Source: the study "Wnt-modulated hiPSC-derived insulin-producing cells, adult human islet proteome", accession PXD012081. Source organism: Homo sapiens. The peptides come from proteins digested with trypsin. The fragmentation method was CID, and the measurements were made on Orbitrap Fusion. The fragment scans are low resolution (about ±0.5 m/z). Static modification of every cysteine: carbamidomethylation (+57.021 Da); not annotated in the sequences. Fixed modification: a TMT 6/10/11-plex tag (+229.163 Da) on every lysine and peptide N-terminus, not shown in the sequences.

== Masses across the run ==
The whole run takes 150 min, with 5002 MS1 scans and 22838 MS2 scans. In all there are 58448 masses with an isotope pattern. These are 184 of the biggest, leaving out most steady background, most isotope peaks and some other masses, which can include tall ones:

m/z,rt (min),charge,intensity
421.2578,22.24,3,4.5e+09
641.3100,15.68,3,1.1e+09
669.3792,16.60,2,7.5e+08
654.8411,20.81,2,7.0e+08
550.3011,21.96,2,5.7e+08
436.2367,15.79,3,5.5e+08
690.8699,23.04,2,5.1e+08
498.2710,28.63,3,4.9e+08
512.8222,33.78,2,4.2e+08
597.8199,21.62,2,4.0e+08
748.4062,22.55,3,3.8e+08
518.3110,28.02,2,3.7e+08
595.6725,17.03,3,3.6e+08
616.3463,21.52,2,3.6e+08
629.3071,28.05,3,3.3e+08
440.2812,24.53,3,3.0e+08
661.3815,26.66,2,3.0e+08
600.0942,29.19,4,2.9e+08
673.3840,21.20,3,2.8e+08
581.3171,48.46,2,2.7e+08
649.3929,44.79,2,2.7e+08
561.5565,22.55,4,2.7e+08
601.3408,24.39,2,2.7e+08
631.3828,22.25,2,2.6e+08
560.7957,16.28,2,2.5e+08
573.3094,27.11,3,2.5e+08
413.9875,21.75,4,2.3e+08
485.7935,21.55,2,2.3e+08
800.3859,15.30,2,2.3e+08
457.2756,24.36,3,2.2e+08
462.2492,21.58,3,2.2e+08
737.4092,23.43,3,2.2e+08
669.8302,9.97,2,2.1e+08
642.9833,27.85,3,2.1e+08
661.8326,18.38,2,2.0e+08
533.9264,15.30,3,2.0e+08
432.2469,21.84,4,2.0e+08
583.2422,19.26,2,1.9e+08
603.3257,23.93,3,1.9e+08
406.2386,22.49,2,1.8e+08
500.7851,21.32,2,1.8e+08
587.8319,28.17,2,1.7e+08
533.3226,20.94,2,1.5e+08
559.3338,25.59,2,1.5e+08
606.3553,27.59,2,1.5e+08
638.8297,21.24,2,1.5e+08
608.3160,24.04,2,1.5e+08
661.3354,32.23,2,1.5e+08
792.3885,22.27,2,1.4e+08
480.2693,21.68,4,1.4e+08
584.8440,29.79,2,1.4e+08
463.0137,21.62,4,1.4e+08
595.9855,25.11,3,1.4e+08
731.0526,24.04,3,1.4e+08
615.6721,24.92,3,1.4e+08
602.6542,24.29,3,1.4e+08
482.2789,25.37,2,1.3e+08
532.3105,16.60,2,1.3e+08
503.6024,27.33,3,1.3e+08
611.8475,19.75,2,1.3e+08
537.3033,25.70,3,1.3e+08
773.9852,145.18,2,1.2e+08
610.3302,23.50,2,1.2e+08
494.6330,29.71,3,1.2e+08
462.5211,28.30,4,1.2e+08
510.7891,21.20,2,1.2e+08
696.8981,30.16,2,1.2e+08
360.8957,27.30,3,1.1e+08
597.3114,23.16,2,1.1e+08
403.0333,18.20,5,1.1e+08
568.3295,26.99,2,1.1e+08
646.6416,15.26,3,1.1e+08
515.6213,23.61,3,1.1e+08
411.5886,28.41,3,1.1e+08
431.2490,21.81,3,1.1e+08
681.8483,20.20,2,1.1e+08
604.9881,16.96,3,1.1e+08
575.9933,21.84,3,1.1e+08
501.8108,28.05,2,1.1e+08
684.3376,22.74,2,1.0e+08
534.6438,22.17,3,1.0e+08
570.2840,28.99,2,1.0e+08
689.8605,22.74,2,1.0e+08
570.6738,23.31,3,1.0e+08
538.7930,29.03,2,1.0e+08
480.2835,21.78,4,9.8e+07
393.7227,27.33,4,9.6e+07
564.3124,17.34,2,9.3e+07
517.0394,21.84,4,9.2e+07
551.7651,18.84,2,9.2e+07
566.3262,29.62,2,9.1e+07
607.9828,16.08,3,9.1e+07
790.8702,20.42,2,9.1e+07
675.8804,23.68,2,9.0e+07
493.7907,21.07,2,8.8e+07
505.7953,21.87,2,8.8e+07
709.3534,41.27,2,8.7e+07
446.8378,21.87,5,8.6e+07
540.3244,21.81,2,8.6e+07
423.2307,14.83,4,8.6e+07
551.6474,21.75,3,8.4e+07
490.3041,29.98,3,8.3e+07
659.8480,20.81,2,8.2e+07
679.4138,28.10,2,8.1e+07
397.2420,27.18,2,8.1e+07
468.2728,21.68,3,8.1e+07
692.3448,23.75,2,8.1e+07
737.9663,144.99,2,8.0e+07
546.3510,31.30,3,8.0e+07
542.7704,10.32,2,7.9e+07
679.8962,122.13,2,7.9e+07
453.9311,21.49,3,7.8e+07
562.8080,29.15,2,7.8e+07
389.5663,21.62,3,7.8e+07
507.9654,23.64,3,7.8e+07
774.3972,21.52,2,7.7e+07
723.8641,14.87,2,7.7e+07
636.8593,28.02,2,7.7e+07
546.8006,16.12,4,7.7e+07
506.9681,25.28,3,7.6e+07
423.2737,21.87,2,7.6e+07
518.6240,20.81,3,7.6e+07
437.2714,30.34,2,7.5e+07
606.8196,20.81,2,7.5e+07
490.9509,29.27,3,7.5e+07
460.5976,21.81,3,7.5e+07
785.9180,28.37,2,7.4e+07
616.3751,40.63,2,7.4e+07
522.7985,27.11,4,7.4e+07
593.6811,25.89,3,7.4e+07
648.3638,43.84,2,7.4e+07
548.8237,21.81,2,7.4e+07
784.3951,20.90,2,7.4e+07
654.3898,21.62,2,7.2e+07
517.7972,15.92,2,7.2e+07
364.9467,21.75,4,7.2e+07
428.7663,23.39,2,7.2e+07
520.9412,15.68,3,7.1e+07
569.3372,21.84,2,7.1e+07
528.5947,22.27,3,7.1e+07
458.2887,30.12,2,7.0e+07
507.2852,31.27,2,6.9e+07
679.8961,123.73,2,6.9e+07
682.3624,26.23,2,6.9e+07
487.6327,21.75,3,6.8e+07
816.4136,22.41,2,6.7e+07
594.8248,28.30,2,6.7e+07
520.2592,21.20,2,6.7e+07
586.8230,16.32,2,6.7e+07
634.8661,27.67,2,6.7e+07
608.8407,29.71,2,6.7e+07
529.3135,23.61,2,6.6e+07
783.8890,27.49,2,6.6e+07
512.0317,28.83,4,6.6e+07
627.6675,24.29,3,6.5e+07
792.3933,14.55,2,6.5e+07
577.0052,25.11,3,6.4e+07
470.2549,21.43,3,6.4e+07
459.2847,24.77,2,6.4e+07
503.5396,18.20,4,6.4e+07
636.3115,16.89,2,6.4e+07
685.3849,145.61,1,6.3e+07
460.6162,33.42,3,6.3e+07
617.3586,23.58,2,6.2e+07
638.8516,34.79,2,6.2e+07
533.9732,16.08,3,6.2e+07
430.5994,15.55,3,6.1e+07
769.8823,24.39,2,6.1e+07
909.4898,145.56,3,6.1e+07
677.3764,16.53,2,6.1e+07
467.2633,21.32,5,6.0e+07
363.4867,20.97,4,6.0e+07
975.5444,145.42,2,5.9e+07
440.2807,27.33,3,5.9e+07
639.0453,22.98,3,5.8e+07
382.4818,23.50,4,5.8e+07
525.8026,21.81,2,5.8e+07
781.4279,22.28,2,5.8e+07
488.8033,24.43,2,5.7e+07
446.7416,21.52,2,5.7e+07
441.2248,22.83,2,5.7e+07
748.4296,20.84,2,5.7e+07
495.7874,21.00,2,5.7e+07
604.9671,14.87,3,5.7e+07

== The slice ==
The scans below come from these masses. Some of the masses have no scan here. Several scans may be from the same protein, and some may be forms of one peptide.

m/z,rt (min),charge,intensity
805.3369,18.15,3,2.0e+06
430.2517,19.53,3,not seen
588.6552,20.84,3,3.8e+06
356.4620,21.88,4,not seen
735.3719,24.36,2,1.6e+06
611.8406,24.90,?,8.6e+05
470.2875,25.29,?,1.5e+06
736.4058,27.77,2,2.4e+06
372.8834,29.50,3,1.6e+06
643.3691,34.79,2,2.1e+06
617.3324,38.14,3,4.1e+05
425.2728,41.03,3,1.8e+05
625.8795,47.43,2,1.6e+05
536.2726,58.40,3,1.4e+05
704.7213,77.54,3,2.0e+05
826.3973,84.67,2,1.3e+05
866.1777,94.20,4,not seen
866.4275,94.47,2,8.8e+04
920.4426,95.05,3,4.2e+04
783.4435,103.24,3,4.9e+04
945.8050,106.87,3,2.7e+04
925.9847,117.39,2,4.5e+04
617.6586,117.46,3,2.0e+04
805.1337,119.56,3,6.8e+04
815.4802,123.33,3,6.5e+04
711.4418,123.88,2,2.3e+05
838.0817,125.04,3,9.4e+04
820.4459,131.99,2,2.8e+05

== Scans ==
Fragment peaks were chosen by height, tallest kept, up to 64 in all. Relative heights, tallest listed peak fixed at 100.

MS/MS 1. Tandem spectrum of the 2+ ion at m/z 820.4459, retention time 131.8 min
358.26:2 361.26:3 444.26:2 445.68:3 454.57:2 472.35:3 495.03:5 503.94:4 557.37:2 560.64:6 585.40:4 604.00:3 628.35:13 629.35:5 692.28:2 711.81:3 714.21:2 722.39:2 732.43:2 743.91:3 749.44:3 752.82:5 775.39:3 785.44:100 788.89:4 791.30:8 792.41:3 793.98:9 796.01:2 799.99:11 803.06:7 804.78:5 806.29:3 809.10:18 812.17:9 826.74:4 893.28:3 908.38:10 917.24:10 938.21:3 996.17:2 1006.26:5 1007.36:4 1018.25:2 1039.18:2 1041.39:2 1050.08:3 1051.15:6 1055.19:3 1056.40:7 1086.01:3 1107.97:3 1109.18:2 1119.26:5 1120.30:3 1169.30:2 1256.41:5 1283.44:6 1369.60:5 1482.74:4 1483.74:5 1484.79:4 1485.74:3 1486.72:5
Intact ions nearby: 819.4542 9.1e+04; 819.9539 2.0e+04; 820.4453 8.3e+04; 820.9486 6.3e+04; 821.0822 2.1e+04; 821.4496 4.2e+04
Peptide: QNIYCSLFLPR [0.90]
Protein: Coiled-coil domain-containing protein 127 (CCDC127, Q96BQ5)
Fragment matches: [(732.43, "y6"), (358.26, "b1 +Q"), (472.35, "b2 +N"), (585.40, "b3 +I"), (908.38, "b5 +YC"), (628.35, "y5-17"), (444.26, "a2"), (557.37, "a3"), (629.35, "y5-17 iso1")]

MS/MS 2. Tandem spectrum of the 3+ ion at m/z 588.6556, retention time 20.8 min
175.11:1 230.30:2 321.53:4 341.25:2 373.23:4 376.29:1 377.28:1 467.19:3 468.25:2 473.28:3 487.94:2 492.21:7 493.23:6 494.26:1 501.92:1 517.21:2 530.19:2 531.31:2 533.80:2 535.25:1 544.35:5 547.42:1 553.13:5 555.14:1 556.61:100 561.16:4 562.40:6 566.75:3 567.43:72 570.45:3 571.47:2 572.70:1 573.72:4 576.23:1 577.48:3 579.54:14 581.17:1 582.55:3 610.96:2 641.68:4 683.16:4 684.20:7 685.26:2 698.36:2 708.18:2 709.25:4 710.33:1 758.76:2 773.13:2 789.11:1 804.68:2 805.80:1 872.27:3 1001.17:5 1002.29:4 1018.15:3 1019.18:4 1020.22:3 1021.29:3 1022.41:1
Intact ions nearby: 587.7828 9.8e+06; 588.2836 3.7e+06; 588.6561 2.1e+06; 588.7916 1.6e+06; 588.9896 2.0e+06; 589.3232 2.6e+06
Peptide: RPM[Oxidation]DGTYGPPAK [0.95]
Protein: AT-rich interactive domain-containing protein 1A (ARID1A, O14497)
Fragment matches: [(544.35, "y3 +PAK"), (567.43, "y9(2+)"), (373.23, "b4(2+)"), (562.40, "b8(2+)"), (610.96, "b9(2+) +P")]

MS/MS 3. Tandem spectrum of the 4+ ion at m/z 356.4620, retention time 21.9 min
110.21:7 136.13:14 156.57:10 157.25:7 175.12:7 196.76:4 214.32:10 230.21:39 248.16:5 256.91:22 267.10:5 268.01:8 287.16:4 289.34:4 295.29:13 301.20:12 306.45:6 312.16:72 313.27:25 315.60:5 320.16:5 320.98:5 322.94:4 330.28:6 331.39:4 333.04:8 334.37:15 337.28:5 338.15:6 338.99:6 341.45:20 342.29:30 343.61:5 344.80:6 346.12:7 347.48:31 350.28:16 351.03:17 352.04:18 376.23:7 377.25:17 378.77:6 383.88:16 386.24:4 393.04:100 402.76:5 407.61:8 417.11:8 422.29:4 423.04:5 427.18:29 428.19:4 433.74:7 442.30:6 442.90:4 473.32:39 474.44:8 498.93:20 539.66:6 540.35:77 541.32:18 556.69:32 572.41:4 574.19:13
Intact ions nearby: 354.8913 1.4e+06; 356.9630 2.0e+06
Peptide: FYVKDHR [0.99]
Protein: CDGSH iron-sulfur domain-containing protein 1 (CISD1, Q9NZ45)
Fragment matches: [(175.12, "y1 +R"), (312.16, "y2 +H"), (156.57, "y2(2+)"), (427.18, "y3 +D"), (214.32, "y3(2+)"), (393.04, "y4(2+) +K"), (377.25, "b1 +F"), (540.35, "b2 +Y"), (498.93, "b4(2+) +VK"), (556.69, "b5(2+) +D"), (417.11, "b6(3+) +H"), (295.29, "y5(3+) or y2-17"), (352.04, "p-18(4+)"), (110.21, "Imm-H"), (136.13, "Imm-Y"), (428.19, "y3 iso1"), (541.32, "b2 iso1")]

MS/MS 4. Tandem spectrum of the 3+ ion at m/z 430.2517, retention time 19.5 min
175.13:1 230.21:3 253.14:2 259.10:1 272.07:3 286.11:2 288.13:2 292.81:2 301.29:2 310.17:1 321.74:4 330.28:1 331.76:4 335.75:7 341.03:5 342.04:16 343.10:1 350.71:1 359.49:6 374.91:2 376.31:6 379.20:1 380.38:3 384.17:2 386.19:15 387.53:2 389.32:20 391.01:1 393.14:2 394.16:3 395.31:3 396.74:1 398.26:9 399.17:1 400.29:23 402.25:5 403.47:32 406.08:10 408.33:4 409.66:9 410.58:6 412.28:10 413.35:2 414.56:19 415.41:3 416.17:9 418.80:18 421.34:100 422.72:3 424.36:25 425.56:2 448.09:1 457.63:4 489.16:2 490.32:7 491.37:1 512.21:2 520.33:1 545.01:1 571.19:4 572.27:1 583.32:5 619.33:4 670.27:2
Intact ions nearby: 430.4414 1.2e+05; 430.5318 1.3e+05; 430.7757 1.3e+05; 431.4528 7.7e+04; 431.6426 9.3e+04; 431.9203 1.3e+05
Peptide: HGFVENK [0.90]
Protein: Isoform 2 of Extracellular matrix organizing protein FRAS1 (FRAS1, Q86XX4-2) (or a close relative)
Fragment matches: [(376.31, "y1 +K"), (490.32, "y2 +N"), (619.33, "y3 +E"), (571.19, "b3 +HGF"), (670.27, "b4 +V"), (335.75, "b4(2+)"), (400.29, "b5(2+) +E"), (491.37, "y2 iso1"), (572.27, "b3 iso1")]

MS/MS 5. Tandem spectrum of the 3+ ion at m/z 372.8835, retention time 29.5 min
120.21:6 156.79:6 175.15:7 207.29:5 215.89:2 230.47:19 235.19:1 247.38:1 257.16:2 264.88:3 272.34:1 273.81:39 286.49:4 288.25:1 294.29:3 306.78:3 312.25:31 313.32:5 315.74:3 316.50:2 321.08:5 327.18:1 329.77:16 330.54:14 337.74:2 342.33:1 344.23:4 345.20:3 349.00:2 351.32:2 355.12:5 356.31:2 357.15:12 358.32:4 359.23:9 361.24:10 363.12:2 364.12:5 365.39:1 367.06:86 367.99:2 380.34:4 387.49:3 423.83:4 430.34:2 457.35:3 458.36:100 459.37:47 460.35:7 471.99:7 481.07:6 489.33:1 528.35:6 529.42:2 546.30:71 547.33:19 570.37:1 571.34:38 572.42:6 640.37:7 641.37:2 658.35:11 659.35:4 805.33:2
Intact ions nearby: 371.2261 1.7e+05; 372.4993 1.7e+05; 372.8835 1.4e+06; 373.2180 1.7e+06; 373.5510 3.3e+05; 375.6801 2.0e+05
Peptide: EVLSFHR [0.99]
Protein: Uncharacterized protein CXorf38 (CXorf38, Q8TB03)
Fragment matches: [(175.15, "y1 +R"), (312.25, "y2 +H"), (230.47, "y3(2+) +F"), (546.30, "y4 +S"), (273.81, "y4(2+)"), (359.23, "b1 +E"), (458.36, "b2 +V"), (571.34, "b3 +L"), (658.35, "b4 +S"), (329.77, "b4(2+)"), (471.99, "b6(2+) +FH"), (640.37, "b4-18"), (430.34, "a2"), (367.06, "p-18(3+)"), (120.21, "Imm-F"), (547.33, "y4 iso1"), (572.42, "b3 iso1")]

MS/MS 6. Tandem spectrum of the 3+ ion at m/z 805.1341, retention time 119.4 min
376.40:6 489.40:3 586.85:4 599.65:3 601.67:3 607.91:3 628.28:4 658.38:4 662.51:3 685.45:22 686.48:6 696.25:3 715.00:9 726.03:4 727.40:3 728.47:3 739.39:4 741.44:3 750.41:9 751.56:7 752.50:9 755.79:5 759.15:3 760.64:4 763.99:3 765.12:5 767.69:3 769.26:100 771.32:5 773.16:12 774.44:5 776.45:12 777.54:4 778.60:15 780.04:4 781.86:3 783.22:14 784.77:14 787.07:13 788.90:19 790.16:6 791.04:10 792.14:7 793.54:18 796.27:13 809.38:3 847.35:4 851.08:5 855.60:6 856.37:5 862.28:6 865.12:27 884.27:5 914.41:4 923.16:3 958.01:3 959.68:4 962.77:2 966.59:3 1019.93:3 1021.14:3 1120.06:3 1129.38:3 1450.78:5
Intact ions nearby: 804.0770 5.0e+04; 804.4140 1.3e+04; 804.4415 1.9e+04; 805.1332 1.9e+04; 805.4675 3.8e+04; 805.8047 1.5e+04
Peptide: RDITFPPGSVEATQPVLK [0.90]
Protein: AT-rich interactive domain-containing protein 1A (ARID1A, O14497)
Fragment matches: [(489.40, "y2 +LK"), (685.45, "y4 +PV"), (914.41, "y6 +TQ"), (776.45, "y13(2+)"), (862.28, "b5"), (715.00, "b11(2+)"), (750.41, "b12(2+) +A"), (865.12, "b14(2+) +TQ"), (796.27, "y5-17"), (686.48, "y4 iso1")]

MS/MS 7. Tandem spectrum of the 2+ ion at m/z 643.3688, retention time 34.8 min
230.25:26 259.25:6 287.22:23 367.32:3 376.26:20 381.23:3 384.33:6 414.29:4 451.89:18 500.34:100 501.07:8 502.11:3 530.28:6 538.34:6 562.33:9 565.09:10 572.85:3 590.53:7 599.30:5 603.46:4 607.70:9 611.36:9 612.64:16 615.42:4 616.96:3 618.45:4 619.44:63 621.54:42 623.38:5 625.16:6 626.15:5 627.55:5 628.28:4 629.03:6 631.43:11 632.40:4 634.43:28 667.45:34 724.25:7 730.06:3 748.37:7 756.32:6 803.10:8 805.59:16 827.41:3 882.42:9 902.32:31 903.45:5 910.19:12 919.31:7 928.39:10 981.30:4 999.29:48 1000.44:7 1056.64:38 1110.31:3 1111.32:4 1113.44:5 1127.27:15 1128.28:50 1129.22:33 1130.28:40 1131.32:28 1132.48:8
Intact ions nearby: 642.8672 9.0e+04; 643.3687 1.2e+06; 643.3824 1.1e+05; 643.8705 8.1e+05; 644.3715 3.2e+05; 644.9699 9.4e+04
Peptide: GPPGEGWK [0.99]
Protein: Proto-oncogene Wnt-3 (WNT3, P56703)
Fragment matches: [(376.26, "y1 +K"), (562.33, "y2 +W"), (619.44, "y3 +G"), (748.37, "y4 +E"), (805.59, "y5 +G"), (902.32, "y6 +P"), (451.89, "y6(2+)"), (999.29, "y7 +P"), (500.34, "y7(2+)"), (287.22, "b1 +G"), (384.33, "b2 +P"), (538.34, "b4 +PG"), (667.45, "b5 +E"), (724.25, "b6 +G"), (259.25, "a1"), (882.42, "a7"), (634.43, "p-18(2+)"), (903.45, "y6 iso1"), (1000.44, "y7 iso1")]

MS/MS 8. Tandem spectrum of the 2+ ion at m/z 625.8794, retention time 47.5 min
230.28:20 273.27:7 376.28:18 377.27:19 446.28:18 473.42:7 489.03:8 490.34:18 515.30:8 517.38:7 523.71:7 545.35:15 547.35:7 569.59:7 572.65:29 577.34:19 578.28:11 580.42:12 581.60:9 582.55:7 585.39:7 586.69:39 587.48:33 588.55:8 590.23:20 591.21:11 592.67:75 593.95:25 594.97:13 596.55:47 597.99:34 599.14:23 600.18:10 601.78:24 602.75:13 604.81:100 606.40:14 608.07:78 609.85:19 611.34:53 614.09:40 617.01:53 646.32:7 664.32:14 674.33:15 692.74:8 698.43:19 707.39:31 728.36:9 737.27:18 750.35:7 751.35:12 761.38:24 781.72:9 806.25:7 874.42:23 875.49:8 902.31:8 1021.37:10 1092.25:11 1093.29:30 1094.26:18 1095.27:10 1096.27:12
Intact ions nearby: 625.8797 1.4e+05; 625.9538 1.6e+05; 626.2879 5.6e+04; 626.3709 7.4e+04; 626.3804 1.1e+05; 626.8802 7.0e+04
Peptide: FLSSPNK [0.90]
Protein: Potassium voltage-gated channel subfamily B member 2 (KCNB2, Q92953)
Fragment matches: [(376.28, "y1 +K"), (674.33, "y4 +SPN"), (874.42, "y6 +LS"), (377.27, "b1 +F"), (577.34, "b3 +LS"), (664.32, "b4 +S"), (875.49, "b6 +PN"), (646.32, "b4-18"), (490.34, "y2 or b2"), (761.38, "y5 or b5"), (617.01, "p-18(2+)")]

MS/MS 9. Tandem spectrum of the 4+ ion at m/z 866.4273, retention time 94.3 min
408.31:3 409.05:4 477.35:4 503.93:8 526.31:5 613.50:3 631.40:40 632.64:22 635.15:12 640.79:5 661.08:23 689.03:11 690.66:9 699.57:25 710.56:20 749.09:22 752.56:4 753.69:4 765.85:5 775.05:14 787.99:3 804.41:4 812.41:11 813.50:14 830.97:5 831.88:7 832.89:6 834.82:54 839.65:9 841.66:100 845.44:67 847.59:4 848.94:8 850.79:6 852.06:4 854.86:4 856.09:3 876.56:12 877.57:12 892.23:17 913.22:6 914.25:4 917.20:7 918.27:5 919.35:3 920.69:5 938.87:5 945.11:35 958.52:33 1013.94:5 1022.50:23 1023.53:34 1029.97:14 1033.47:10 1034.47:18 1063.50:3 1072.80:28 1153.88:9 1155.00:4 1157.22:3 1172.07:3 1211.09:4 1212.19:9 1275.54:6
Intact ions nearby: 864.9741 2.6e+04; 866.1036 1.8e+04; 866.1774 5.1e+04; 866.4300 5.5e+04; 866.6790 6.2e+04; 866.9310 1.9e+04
Peptide: VSSQPGQQDYVEYAGQVQFDEREDTK as its M+1 isotope [0.55]; or VSSQPGQQ[Deamidated]DYVEYAGQVQFDEREDTK [0.20]; or VSSQPGQ[Deamidated]QDYVEYAGQVQFDEREDTK [0.05]; or VSSQPGQQDYVEYAGQVQ[Deamidated]FDEREDTK [0.05]; or anything else [0.15]
Protein: Isoform 2 of Extracellular matrix organizing protein FRAS1 (FRAS1, Q86XX4-2)
Fragment matches for the leading candidate: [(477.35, "y2 +TK"), (877.57, "y5 +RED"), (503.93, "y6(2+) +E"), (635.15, "y8(2+) +FD"), (812.41, "y11(2+) +QVQ"), (876.56, "y13(2+) +AG"), (1022.50, "y15(2+) +EY"), (1153.88, "y17(2+) +YV"), (1211.09, "y18(2+) +D"), (631.40, "b4"), (1033.47, "b17(2+)"), (1023.53, "b8-18")]

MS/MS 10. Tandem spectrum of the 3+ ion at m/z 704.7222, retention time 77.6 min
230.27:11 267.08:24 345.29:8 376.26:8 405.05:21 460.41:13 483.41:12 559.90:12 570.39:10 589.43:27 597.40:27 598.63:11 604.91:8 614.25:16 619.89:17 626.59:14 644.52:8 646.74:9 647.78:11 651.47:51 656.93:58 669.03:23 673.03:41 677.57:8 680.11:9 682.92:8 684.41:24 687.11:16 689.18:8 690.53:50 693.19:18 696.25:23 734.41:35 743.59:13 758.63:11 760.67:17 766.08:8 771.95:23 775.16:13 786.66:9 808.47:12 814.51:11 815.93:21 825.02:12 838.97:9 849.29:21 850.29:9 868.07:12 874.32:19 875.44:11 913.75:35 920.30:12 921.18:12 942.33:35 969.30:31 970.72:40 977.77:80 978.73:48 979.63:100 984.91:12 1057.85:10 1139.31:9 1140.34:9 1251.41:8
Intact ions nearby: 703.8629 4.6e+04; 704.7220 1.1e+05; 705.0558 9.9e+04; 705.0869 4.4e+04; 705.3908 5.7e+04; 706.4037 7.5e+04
Peptide: GPVNYNVTTEFEKR [0.99]
Protein: GPALPP motifs-containing protein 1 (GPALPP1, Q8IXQ4)
Fragment matches: [(808.47, "y4"), (405.05, "y4(2+)"), (570.39, "y7(2+) +TTE"), (619.89, "y8(2+) +V"), (758.63, "y10(2+) +YN"), (913.75, "y13(2+) +PVN"), (483.41, "b3 +GPV"), (597.40, "b4 +N"), (874.32, "b6 +YN"), (969.30, "b13(2+)"), (875.44, "b6 iso1")]

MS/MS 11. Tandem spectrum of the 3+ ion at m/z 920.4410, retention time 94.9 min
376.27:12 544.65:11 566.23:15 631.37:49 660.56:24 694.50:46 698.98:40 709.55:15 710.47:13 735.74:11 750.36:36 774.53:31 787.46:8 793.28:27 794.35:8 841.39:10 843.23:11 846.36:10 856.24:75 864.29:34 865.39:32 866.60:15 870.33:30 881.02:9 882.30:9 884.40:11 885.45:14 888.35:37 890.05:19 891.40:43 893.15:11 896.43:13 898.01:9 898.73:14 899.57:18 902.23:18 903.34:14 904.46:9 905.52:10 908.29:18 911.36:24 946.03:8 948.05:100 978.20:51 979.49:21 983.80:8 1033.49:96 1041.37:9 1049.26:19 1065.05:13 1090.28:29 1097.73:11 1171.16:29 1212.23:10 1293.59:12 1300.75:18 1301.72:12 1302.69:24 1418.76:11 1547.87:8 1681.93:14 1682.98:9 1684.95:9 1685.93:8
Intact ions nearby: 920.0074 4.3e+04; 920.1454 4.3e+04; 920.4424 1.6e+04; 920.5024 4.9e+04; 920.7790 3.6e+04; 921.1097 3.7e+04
Peptide: VSSQPGQQDYVEYAGQVQFDER [0.90]
Protein: Isoform 2 of Extracellular matrix organizing protein FRAS1 (FRAS1, Q86XX4-2)
Fragment matches: [(566.23, "y4"), (694.50, "y5 +Q"), (793.28, "y6 +V"), (978.20, "y8 +GQ"), (1049.26, "y9 +A"), (1212.23, "y10 +Y"), (1065.05, "y18(2+)"), (631.37, "b4"), (1041.37, "b8"), (1418.76, "b11 +DYV"), (774.53, "b12(2+) +E"), (856.24, "b13(2+) +Y"), (891.40, "b14(2+) +A"), (983.80, "b16(2+) +GQ"), (1033.49, "b17(2+) +V"), (1097.73, "b18(2+) +Q"), (1171.16, "b19(2+) +F"), (1293.59, "b21(2+) +DE"), (896.43, "b7-17"), (882.30, "b14-18(2+)"), (885.45, "a7"), (794.35, "y6 iso1")]

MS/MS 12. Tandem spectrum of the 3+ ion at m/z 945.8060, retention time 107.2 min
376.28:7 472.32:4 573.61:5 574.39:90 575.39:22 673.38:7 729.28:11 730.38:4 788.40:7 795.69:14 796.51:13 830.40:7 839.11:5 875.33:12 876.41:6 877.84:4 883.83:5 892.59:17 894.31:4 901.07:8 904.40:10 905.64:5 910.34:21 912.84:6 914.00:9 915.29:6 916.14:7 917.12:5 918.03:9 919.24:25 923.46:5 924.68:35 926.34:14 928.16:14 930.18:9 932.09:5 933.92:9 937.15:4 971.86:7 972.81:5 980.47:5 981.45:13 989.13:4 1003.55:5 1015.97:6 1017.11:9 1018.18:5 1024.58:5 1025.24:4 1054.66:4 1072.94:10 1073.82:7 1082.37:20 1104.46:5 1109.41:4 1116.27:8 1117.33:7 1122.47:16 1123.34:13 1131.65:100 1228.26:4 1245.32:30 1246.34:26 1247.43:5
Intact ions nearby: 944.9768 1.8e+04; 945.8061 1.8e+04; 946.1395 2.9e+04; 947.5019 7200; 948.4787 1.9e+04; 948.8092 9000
Peptide: LESGLTNGDEPM[Oxidation]DQDLSDVPTK [0.99]
Protein: Cleavage and polyadenylation specificity factor subunit 2 (CPSF2, Q9P2I0)
Fragment matches: [(376.28, "y1 +K"), (574.39, "y3 +PT"), (673.38, "y4 +V"), (788.40, "y5 +D"), (875.33, "y6 +S"), (795.69, "y12(2+)"), (918.03, "y14(2+) +DE"), (1003.55, "y16(2+) +NG"), (472.32, "b2 +LE"), (729.28, "b5 +SGL"), (830.40, "b6 +T"), (1245.32, "b10"), (924.68, "b15(2+)"), (981.45, "b16(2+) +L"), (1024.58, "b17(2+) +S"), (1082.37, "b18(2+) +D"), (1131.65, "b19(2+) +V"), (926.34, "b7-18"), (1072.94, "b18-18(2+)"), (1122.47, "b19-18(2+)"), (575.39, "y3 iso1"), (730.38, "b5 iso1"), (876.41, "y6 iso1"), (1246.34, "b10 iso1")]

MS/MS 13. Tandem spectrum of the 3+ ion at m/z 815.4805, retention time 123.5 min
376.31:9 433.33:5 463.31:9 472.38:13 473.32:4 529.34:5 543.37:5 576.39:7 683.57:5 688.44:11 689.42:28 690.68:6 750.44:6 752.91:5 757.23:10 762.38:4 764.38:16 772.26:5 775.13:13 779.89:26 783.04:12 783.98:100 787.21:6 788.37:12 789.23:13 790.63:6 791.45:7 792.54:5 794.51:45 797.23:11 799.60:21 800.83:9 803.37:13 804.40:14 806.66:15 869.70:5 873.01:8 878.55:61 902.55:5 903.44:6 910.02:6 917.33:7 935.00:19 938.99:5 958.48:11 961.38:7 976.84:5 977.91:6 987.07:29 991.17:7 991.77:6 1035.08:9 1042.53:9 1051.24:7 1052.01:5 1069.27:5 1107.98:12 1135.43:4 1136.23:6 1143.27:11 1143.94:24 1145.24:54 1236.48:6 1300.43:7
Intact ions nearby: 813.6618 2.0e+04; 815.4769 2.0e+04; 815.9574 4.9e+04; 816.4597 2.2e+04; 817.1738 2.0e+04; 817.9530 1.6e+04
Peptide: LEGPGEQETKLDLISK [0.99]
Protein: Equilibrative nucleoside transporter 1 (SLC29A1, Q99808)
Fragment matches: [(376.31, "y1 +K"), (463.31, "y2 +S"), (576.39, "y3 +I"), (689.42, "y4 +L"), (804.40, "y5 +D"), (688.44, "y8(2+) +TKL"), (752.91, "y9(2+) +E"), (910.02, "y12(2+) +GEQ"), (958.48, "y13(2+) +P"), (987.07, "y14(2+) +G"), (472.38, "b2 +LE"), (529.34, "b3 +G"), (764.38, "b10(2+)"), (878.55, "b12(2+) +LD"), (935.00, "b13(2+) +L"), (991.77, "b14(2+) +I"), (1035.08, "b15(2+) +S"), (1042.53, "y15-18(2+)"), (794.51, "b6-18"), (473.32, "b2 iso1")]

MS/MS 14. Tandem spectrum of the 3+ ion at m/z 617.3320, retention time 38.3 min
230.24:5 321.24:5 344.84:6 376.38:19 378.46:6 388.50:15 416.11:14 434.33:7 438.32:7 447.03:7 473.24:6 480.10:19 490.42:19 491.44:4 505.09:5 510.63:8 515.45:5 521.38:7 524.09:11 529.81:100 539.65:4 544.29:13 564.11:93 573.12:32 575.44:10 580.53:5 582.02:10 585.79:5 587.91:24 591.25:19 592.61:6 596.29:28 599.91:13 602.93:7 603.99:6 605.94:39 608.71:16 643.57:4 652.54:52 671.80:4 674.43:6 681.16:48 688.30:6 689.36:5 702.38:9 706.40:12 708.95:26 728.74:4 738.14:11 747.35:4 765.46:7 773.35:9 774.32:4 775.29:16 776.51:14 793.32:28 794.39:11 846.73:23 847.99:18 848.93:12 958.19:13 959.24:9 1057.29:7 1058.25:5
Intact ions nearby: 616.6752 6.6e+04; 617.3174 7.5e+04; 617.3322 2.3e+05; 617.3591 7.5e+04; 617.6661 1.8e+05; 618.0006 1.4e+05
Peptide: WQASAGQVSDTNK [0.99]
Protein: Lysine-specific demethylase 5B (KDM5B, Q9UGL1)
Fragment matches: [(376.38, "y1 +K"), (490.42, "y2 +N"), (591.25, "y3 +T"), (706.40, "y4 +D"), (793.32, "y5 +S"), (510.63, "y7(2+) +QV"), (416.11, "b1 +W"), (544.29, "b2 +Q"), (702.38, "b4 +AS"), (773.35, "b5 +A"), (480.10, "b7(2+) +GQ"), (1057.29, "b8 +V"), (573.12, "b9(2+) +S"), (681.16, "b11(2+) +DT"), (738.14, "b12(2+) +N"), (473.24, "y2-17"), (688.30, "y4-18"), (775.29, "y5-18"), (708.95, "y12-18(2+)"), (564.11, "b9-18(2+)"), (671.80, "b11-18(2+)"), (728.74, "b12-18(2+)"), (491.44, "y2 iso1"), (774.32, "b5 iso1"), (794.39, "y5 iso1"), (1058.25, "b8 iso1")]

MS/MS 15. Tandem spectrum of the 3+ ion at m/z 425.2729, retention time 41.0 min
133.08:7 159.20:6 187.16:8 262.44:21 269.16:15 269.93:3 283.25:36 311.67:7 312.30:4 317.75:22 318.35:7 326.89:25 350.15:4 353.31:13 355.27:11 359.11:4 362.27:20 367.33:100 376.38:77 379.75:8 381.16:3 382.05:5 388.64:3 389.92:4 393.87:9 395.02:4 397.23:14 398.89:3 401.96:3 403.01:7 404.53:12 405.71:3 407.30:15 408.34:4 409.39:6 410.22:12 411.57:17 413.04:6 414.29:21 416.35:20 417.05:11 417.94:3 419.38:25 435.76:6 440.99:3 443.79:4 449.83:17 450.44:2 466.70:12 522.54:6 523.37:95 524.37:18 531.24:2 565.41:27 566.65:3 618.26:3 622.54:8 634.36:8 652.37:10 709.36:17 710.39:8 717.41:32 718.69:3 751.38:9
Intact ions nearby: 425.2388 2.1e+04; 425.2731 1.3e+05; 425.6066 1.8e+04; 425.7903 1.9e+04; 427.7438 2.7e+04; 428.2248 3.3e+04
Peptide: HVVSVFK [0.99]
Protein: Protein furry homolog-like (FRYL, O94915) (or a close relative)
Fragment matches: [(376.38, "y1 +K"), (523.37, "y2 +F"), (262.44, "y2(2+)"), (622.54, "y3 +V"), (709.36, "y4 +S"), (355.27, "y4(2+)"), (367.33, "b1 +H"), (565.41, "b3 +VV"), (283.25, "b3(2+)"), (652.37, "b4 +S"), (326.89, "b4(2+)"), (449.83, "b6(2+) +VF"), (317.75, "b4-18(2+)"), (419.38, "p-18(3+)"), (524.37, "y2 iso1"), (710.39, "y4 iso1")]

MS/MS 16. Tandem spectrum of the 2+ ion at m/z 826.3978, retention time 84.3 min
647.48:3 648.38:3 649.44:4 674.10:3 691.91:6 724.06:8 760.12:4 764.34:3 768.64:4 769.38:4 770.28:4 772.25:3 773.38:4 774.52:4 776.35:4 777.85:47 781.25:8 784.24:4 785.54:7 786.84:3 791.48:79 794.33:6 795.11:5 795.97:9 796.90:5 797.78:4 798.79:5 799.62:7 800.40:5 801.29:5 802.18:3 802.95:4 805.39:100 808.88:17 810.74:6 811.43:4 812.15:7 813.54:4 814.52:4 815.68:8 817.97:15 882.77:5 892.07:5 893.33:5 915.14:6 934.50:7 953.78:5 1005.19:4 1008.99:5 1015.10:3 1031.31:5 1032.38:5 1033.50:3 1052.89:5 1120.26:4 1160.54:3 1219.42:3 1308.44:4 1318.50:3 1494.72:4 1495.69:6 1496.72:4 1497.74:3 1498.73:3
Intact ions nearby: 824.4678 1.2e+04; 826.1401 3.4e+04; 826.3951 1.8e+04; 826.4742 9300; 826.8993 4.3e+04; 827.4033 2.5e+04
Peptide: DCSNWINVVCR [0.60]; or anything else [0.40]
Protein: Protein furry homolog-like (FRYL, O94915), if the peptide is right
Fragment matches: none made

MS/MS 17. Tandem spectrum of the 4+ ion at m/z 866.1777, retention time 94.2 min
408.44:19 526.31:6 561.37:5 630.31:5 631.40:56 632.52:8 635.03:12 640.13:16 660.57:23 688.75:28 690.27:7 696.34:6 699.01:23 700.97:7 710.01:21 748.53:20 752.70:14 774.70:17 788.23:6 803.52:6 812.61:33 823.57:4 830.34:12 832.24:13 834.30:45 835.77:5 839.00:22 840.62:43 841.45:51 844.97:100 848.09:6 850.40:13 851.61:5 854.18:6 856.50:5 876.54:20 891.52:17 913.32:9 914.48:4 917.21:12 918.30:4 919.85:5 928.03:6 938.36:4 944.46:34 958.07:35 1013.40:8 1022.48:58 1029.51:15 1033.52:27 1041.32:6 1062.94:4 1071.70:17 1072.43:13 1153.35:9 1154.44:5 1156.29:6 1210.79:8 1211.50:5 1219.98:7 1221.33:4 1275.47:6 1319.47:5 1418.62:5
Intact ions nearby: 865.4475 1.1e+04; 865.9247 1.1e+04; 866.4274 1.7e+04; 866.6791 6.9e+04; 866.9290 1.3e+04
Compared with scan 11, the neutral mass is about 702.38 Da heavier. Recurring here: that scan's b4, b11, b14(2+) and b17(2+).
Peptide: VSSQPGQQDYVEYAGQVQFDEREDTK [0.99]
Protein: Isoform 2 of Extracellular matrix organizing protein FRAS1 (FRAS1, Q86XX4-2)
Fragment matches: [(561.37, "y7(2+)"), (635.03, "y8(2+) +F"), (699.01, "y9(2+) +Q"), (748.53, "y10(2+) +V"), (812.61, "y11(2+) +Q"), (876.54, "y13(2+) +AG"), (958.07, "y14(2+) +Y"), (1022.48, "y15(2+) +E"), (1072.43, "y16(2+) +V"), (1153.35, "y17(2+) +Y"), (944.46, "y22(3+)"), (631.40, "b4"), (913.32, "b7 +PGQ"), (1319.47, "b10 +QDY"), (660.57, "b10(2+)"), (1418.62, "b11 +V"), (710.01, "b11(2+)"), (891.52, "b14(2+) +EYA"), (919.85, "b15(2+) +G"), (1033.52, "b17(2+) +QV"), (632.52, "b4 iso1"), (914.48, "b7 iso1")]

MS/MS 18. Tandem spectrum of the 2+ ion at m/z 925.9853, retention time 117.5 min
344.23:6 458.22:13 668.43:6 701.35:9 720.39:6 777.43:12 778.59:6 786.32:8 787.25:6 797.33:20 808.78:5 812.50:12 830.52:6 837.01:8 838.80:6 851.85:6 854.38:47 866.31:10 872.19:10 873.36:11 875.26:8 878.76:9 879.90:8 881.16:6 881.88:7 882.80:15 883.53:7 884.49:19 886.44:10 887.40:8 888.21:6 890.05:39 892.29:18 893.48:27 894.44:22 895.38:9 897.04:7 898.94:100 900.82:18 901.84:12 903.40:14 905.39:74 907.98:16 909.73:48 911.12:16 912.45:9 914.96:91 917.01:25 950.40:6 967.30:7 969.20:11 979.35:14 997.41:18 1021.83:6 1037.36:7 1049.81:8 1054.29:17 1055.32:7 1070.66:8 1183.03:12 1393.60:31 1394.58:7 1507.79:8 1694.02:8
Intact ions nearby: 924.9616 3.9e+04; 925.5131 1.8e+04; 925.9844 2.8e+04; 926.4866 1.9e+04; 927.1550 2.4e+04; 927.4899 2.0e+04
Peptide: NNPIESIPSYAFNR [0.90]
Protein: Leucine-rich repeat-containing protein 4 (LRRC4, Q9HBW1) (or a close relative)
Fragment matches: [(854.38, "y7"), (967.30, "y8 +I"), (1054.29, "y9 +S"), (1393.60, "y12 +PIE"), (1507.79, "y13 +N"), (344.23, "b1 +N"), (458.22, "b2 +N"), (668.43, "b4 +PI"), (797.33, "b5 +E"), (884.49, "b6 +S"), (997.41, "b7 +I"), (950.40, "y8-17"), (1037.36, "y9-17"), (866.31, "b6-18"), (979.35, "b7-18"), (917.01, "p-18(2+)"), (1055.32, "y9 iso1"), (1394.58, "y12 iso1")]

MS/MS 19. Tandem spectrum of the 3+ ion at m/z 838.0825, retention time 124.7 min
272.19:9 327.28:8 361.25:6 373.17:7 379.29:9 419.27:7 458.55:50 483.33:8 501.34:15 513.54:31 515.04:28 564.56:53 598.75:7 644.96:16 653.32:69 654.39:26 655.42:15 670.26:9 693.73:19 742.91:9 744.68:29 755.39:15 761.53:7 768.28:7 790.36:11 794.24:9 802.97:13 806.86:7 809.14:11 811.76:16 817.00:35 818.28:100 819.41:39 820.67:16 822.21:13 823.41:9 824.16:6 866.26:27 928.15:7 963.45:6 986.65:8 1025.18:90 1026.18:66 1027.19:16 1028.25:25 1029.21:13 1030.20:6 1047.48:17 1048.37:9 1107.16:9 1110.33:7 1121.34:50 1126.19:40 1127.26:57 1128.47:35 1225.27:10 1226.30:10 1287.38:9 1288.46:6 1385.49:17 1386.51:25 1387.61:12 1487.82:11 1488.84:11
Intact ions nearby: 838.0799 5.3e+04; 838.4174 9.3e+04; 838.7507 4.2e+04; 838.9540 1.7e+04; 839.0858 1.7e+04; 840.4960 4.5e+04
Peptide: SPSPGYPLVCVTPCDPHFPR [0.99]
Protein: Isoform 2 of Extracellular matrix organizing protein FRAS1 (FRAS1, Q86XX4-2) (or a close relative)
Fragment matches: [(272.19, "y2 +PR"), (653.32, "y5 +PHF"), (327.28, "y5(2+)"), (768.28, "y6 +D"), (928.15, "y7 +C"), (1025.18, "y8 +P"), (513.54, "y8(2+)"), (1126.19, "y9 +T"), (1225.27, "y10 +V"), (1385.49, "y11 +C"), (742.91, "y12(2+) +V"), (818.28, "b6"), (1028.25, "b8 +PL"), (1127.26, "b9 +V"), (1287.38, "b10 +C"), (1386.51, "b11 +V"), (744.68, "b12(2+) +T"), (1047.48, "b17(2+)"), (1121.34, "b18(2+) +F"), (1110.33, "b9-17"), (693.73, "b11(2+) or y11(2+)"), (654.39, "y5 iso1"), (819.41, "b6 iso1"), (1026.18, "y8 iso1"), (1029.21, "b8 iso1"), (1288.46, "b10 iso1"), (1387.61, "b11 iso1")]

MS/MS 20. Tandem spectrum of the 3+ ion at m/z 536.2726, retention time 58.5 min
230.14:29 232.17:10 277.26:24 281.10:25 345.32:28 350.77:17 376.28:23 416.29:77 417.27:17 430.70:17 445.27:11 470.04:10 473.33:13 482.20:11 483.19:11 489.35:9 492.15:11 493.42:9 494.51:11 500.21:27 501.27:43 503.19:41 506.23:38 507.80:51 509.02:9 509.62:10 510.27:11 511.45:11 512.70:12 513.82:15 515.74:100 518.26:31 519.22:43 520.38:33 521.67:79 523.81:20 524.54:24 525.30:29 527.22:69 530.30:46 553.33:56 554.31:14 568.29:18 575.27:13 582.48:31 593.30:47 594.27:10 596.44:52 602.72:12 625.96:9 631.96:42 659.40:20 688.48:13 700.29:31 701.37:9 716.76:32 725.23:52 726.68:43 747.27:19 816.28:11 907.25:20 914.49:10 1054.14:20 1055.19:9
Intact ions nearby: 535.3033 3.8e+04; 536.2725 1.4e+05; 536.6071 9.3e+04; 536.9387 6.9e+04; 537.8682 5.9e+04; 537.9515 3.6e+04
Peptide: EFSPGCFHAIGR [0.99]
Protein: Toll-like receptor 3 (TLR3, O15455)
Fragment matches: [(232.17, "y2 +GR"), (345.32, "y3 +I"), (416.29, "y4 +A"), (553.33, "y5 +H"), (277.26, "y5(2+)"), (700.29, "y6 +F"), (350.77, "y6(2+)"), (430.70, "y7(2+) +C"), (507.80, "y9(2+) +PG"), (506.23, "b2 +EF"), (593.30, "b3 +S"), (596.44, "b8(2+)"), (631.96, "b9(2+) +A"), (688.48, "b10(2+) +I"), (716.76, "b11(2+) +G"), (575.27, "b3-18"), (445.27, "b6-18(2+)"), (530.30, "p-18(3+)"), (417.27, "y4 iso1"), (554.31, "y5 iso1"), (594.27, "b3 iso1"), (701.37, "y6 iso1")]

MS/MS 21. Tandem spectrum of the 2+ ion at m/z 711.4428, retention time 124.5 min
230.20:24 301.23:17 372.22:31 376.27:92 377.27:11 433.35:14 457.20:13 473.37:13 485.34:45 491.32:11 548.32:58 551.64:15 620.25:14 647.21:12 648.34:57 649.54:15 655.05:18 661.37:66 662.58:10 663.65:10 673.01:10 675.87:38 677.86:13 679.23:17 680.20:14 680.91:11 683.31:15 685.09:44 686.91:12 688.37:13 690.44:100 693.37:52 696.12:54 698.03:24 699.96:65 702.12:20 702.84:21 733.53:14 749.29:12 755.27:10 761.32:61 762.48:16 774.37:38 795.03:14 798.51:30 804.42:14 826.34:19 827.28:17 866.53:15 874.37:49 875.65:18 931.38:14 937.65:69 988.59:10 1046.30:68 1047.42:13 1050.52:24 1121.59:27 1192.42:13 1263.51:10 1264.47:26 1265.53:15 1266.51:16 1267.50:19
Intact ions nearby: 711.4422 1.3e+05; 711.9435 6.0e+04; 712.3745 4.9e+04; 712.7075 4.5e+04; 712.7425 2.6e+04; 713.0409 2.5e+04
Peptide: AALYILGDK [0.99]
Protein: Myotubularin-related protein 5 (SBF1, O95248)
Fragment matches: [(376.27, "y1 +K"), (491.32, "y2 +D"), (548.32, "y3 +G"), (661.37, "y4 +L"), (774.37, "y5 +I"), (937.65, "y6 +Y"), (1050.52, "y7 +L"), (1121.59, "y8 +A"), (301.23, "b1 +A"), (372.22, "b2 +A"), (485.34, "b3 +L"), (648.34, "b4 +Y"), (761.32, "b5 +I"), (874.37, "b6 +L"), (931.38, "b7 +G"), (457.20, "a3"), (377.27, "y1 iso1"), (649.54, "b4 iso1"), (762.48, "b5 iso1")]

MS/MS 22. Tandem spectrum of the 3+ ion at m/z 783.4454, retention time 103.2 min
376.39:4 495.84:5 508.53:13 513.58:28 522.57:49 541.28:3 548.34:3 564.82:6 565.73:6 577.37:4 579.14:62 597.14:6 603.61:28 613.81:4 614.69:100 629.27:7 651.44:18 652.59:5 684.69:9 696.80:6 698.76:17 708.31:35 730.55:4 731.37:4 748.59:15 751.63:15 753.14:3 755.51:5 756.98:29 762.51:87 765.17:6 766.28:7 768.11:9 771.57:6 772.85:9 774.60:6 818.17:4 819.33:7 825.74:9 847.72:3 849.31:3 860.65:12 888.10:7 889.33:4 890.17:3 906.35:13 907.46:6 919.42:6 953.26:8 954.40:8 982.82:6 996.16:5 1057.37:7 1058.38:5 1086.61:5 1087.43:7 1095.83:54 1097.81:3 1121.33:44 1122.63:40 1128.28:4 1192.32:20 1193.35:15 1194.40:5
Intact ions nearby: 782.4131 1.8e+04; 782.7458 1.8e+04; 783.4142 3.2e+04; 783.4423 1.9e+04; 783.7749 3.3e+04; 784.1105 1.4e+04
Peptide: AGPPVPASHIAPAPVQPPM[Oxidation]IR [0.99]
Protein: AT-rich interactive domain-containing protein 1A (ARID1A, O14497)
Fragment matches: [(629.27, "y5"), (756.98, "y6 +Q"), (953.26, "y8 +PV"), (1121.33, "y10 +PA"), (1192.32, "y11 +A"), (765.17, "y14(2+) +SHI"), (849.31, "y16(2+) +PA"), (819.33, "b7"), (906.35, "b8 +S"), (522.57, "b9(2+) +H"), (579.14, "b10(2+) +I"), (614.69, "b11(2+) +A"), (698.76, "b13(2+) +PA"), (860.65, "b16(2+) +PVQ"), (1087.43, "b20(2+)"), (907.46, "b8 iso1"), (1193.35, "y11 iso1")]

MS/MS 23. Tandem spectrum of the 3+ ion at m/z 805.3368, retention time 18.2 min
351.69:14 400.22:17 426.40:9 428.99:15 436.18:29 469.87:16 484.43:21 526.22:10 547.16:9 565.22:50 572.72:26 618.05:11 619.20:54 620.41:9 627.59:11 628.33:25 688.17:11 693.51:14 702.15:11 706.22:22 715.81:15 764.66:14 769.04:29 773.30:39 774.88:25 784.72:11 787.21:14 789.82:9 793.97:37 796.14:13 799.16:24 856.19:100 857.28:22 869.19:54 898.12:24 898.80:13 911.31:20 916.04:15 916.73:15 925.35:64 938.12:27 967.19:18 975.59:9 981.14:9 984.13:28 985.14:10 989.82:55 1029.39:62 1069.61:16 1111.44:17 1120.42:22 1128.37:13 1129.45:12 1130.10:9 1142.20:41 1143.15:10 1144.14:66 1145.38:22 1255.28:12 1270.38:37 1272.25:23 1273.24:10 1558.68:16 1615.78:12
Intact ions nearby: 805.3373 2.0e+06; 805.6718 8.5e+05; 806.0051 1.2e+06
Peptide: NCDSYCLQCQGPHECTR [0.99]
Protein: Isoform 2 of Extracellular matrix organizing protein FRAS1 (FRAS1, Q86XX4-2) (or a close relative)
Fragment matches: [(436.18, "y3 +CTR"), (565.22, "y4 +E"), (702.15, "y5 +H"), (351.69, "y5(2+)"), (799.16, "y6 +P"), (400.22, "y6(2+)"), (856.19, "y7 +G"), (984.13, "y8 +Q"), (1144.14, "y9 +C"), (572.72, "y9(2+)"), (1272.25, "y10 +Q"), (693.51, "y11(2+) +L"), (773.30, "y12(2+) +C"), (898.12, "y14(2+) +SY"), (619.20, "b3 +NCD"), (706.22, "b4 +S"), (869.19, "b5 +Y"), (1029.39, "b6 +C"), (1142.20, "b7 +L"), (1270.38, "b8 +Q"), (715.81, "b9(2+) +C"), (925.35, "b13(2+)"), (989.82, "b14(2+) +E"), (1069.61, "b15(2+) +C"), (1120.42, "b16(2+) +T"), (547.16, "y4-18"), (688.17, "b4-18"), (1111.44, "b16-18(2+)"), (857.28, "y7 iso1"), (985.14, "y8 iso1"), (1143.15, "b7 iso1"), (1273.24, "y10 iso1")]

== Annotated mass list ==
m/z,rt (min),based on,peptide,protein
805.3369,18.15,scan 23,NCDSYCLQCQGPHECTR,FRAS1 (or a close relative)
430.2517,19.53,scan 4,HGFVENK,FRAS1 (or a close relative)
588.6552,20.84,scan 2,RPM[Oxidation]DGTYGPPAK,ARID1A
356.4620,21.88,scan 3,FYVKDHR,CISD1
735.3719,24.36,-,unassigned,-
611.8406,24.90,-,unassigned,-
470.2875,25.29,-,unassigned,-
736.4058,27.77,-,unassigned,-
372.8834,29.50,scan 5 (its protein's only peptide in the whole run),EVLSFHR,CXorf38 (rests on one peptide)
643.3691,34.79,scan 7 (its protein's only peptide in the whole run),GPPGEGWK,WNT3 (rests on one peptide)
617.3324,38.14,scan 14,WQASAGQVSDTNK,KDM5B
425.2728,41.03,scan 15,HVVSVFK,FRYL (or a close relative)
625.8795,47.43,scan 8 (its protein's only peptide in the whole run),FLSSPNK,KCNB2 (rests on one peptide)
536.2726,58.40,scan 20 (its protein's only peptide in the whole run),EFSPGCFHAIGR,TLR3 (rests on one peptide)
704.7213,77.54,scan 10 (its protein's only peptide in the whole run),GPVNYNVTTEFEKR,GPALPP1 (rests on one peptide)
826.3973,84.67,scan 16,DCSNWINVVCR (uncertain),"FRYL, if the peptide is right"
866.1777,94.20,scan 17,VSSQPGQQDYVEYAGQVQFDEREDTK,FRAS1
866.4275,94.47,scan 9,VSSQPGQQDYVEYAGQVQFDEREDTK as its M+1 isotope (modification uncertain),FRAS1
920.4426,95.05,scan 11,VSSQPGQQDYVEYAGQVQFDER,FRAS1
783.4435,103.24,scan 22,AGPPVPASHIAPAPVQPPM[Oxidation]IR,ARID1A
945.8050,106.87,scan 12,LESGLTNGDEPM[Oxidation]DQDLSDVPTK,CPSF2
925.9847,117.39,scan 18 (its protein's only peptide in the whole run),NNPIESIPSYAFNR,LRRC4 (or a close relative) (rests on one peptide)
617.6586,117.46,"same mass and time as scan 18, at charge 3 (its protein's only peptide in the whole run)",NNPIESIPSYAFNR,LRRC4 (or a close relative) (rests on one peptide)
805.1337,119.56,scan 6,RDITFPPGSVEATQPVLK,ARID1A
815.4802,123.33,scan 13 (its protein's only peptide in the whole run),LEGPGEQETKLDLISK,SLC29A1 (rests on one peptide)
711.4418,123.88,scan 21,AALYILGDK,SBF1
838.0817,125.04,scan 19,SPSPGYPLVCVTPCDPHFPR,FRAS1 (or a close relative)
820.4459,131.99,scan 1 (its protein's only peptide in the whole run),QNIYCSLFLPR,CCDC127 (rests on one peptide)

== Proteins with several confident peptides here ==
- Scans 2, 6 and 22: 3 peptides of AT-rich interactive domain-containing protein 1A (ARID1A, O14497). These scans cover residues 1371-1382 and 1616-1654 of its 2285 residues.
- Scans 4, 9, 11, 17, 19 and 23: 5 peptides of Isoform 2 of Extracellular matrix organizing protein FRAS1 (FRAS1, Q86XX4-2). These scans cover residues 1004-1020, 2489-2495, 2602-2627 and 3189-3208 of its 4012 residues. 3 of the peptides could also come from a close relative.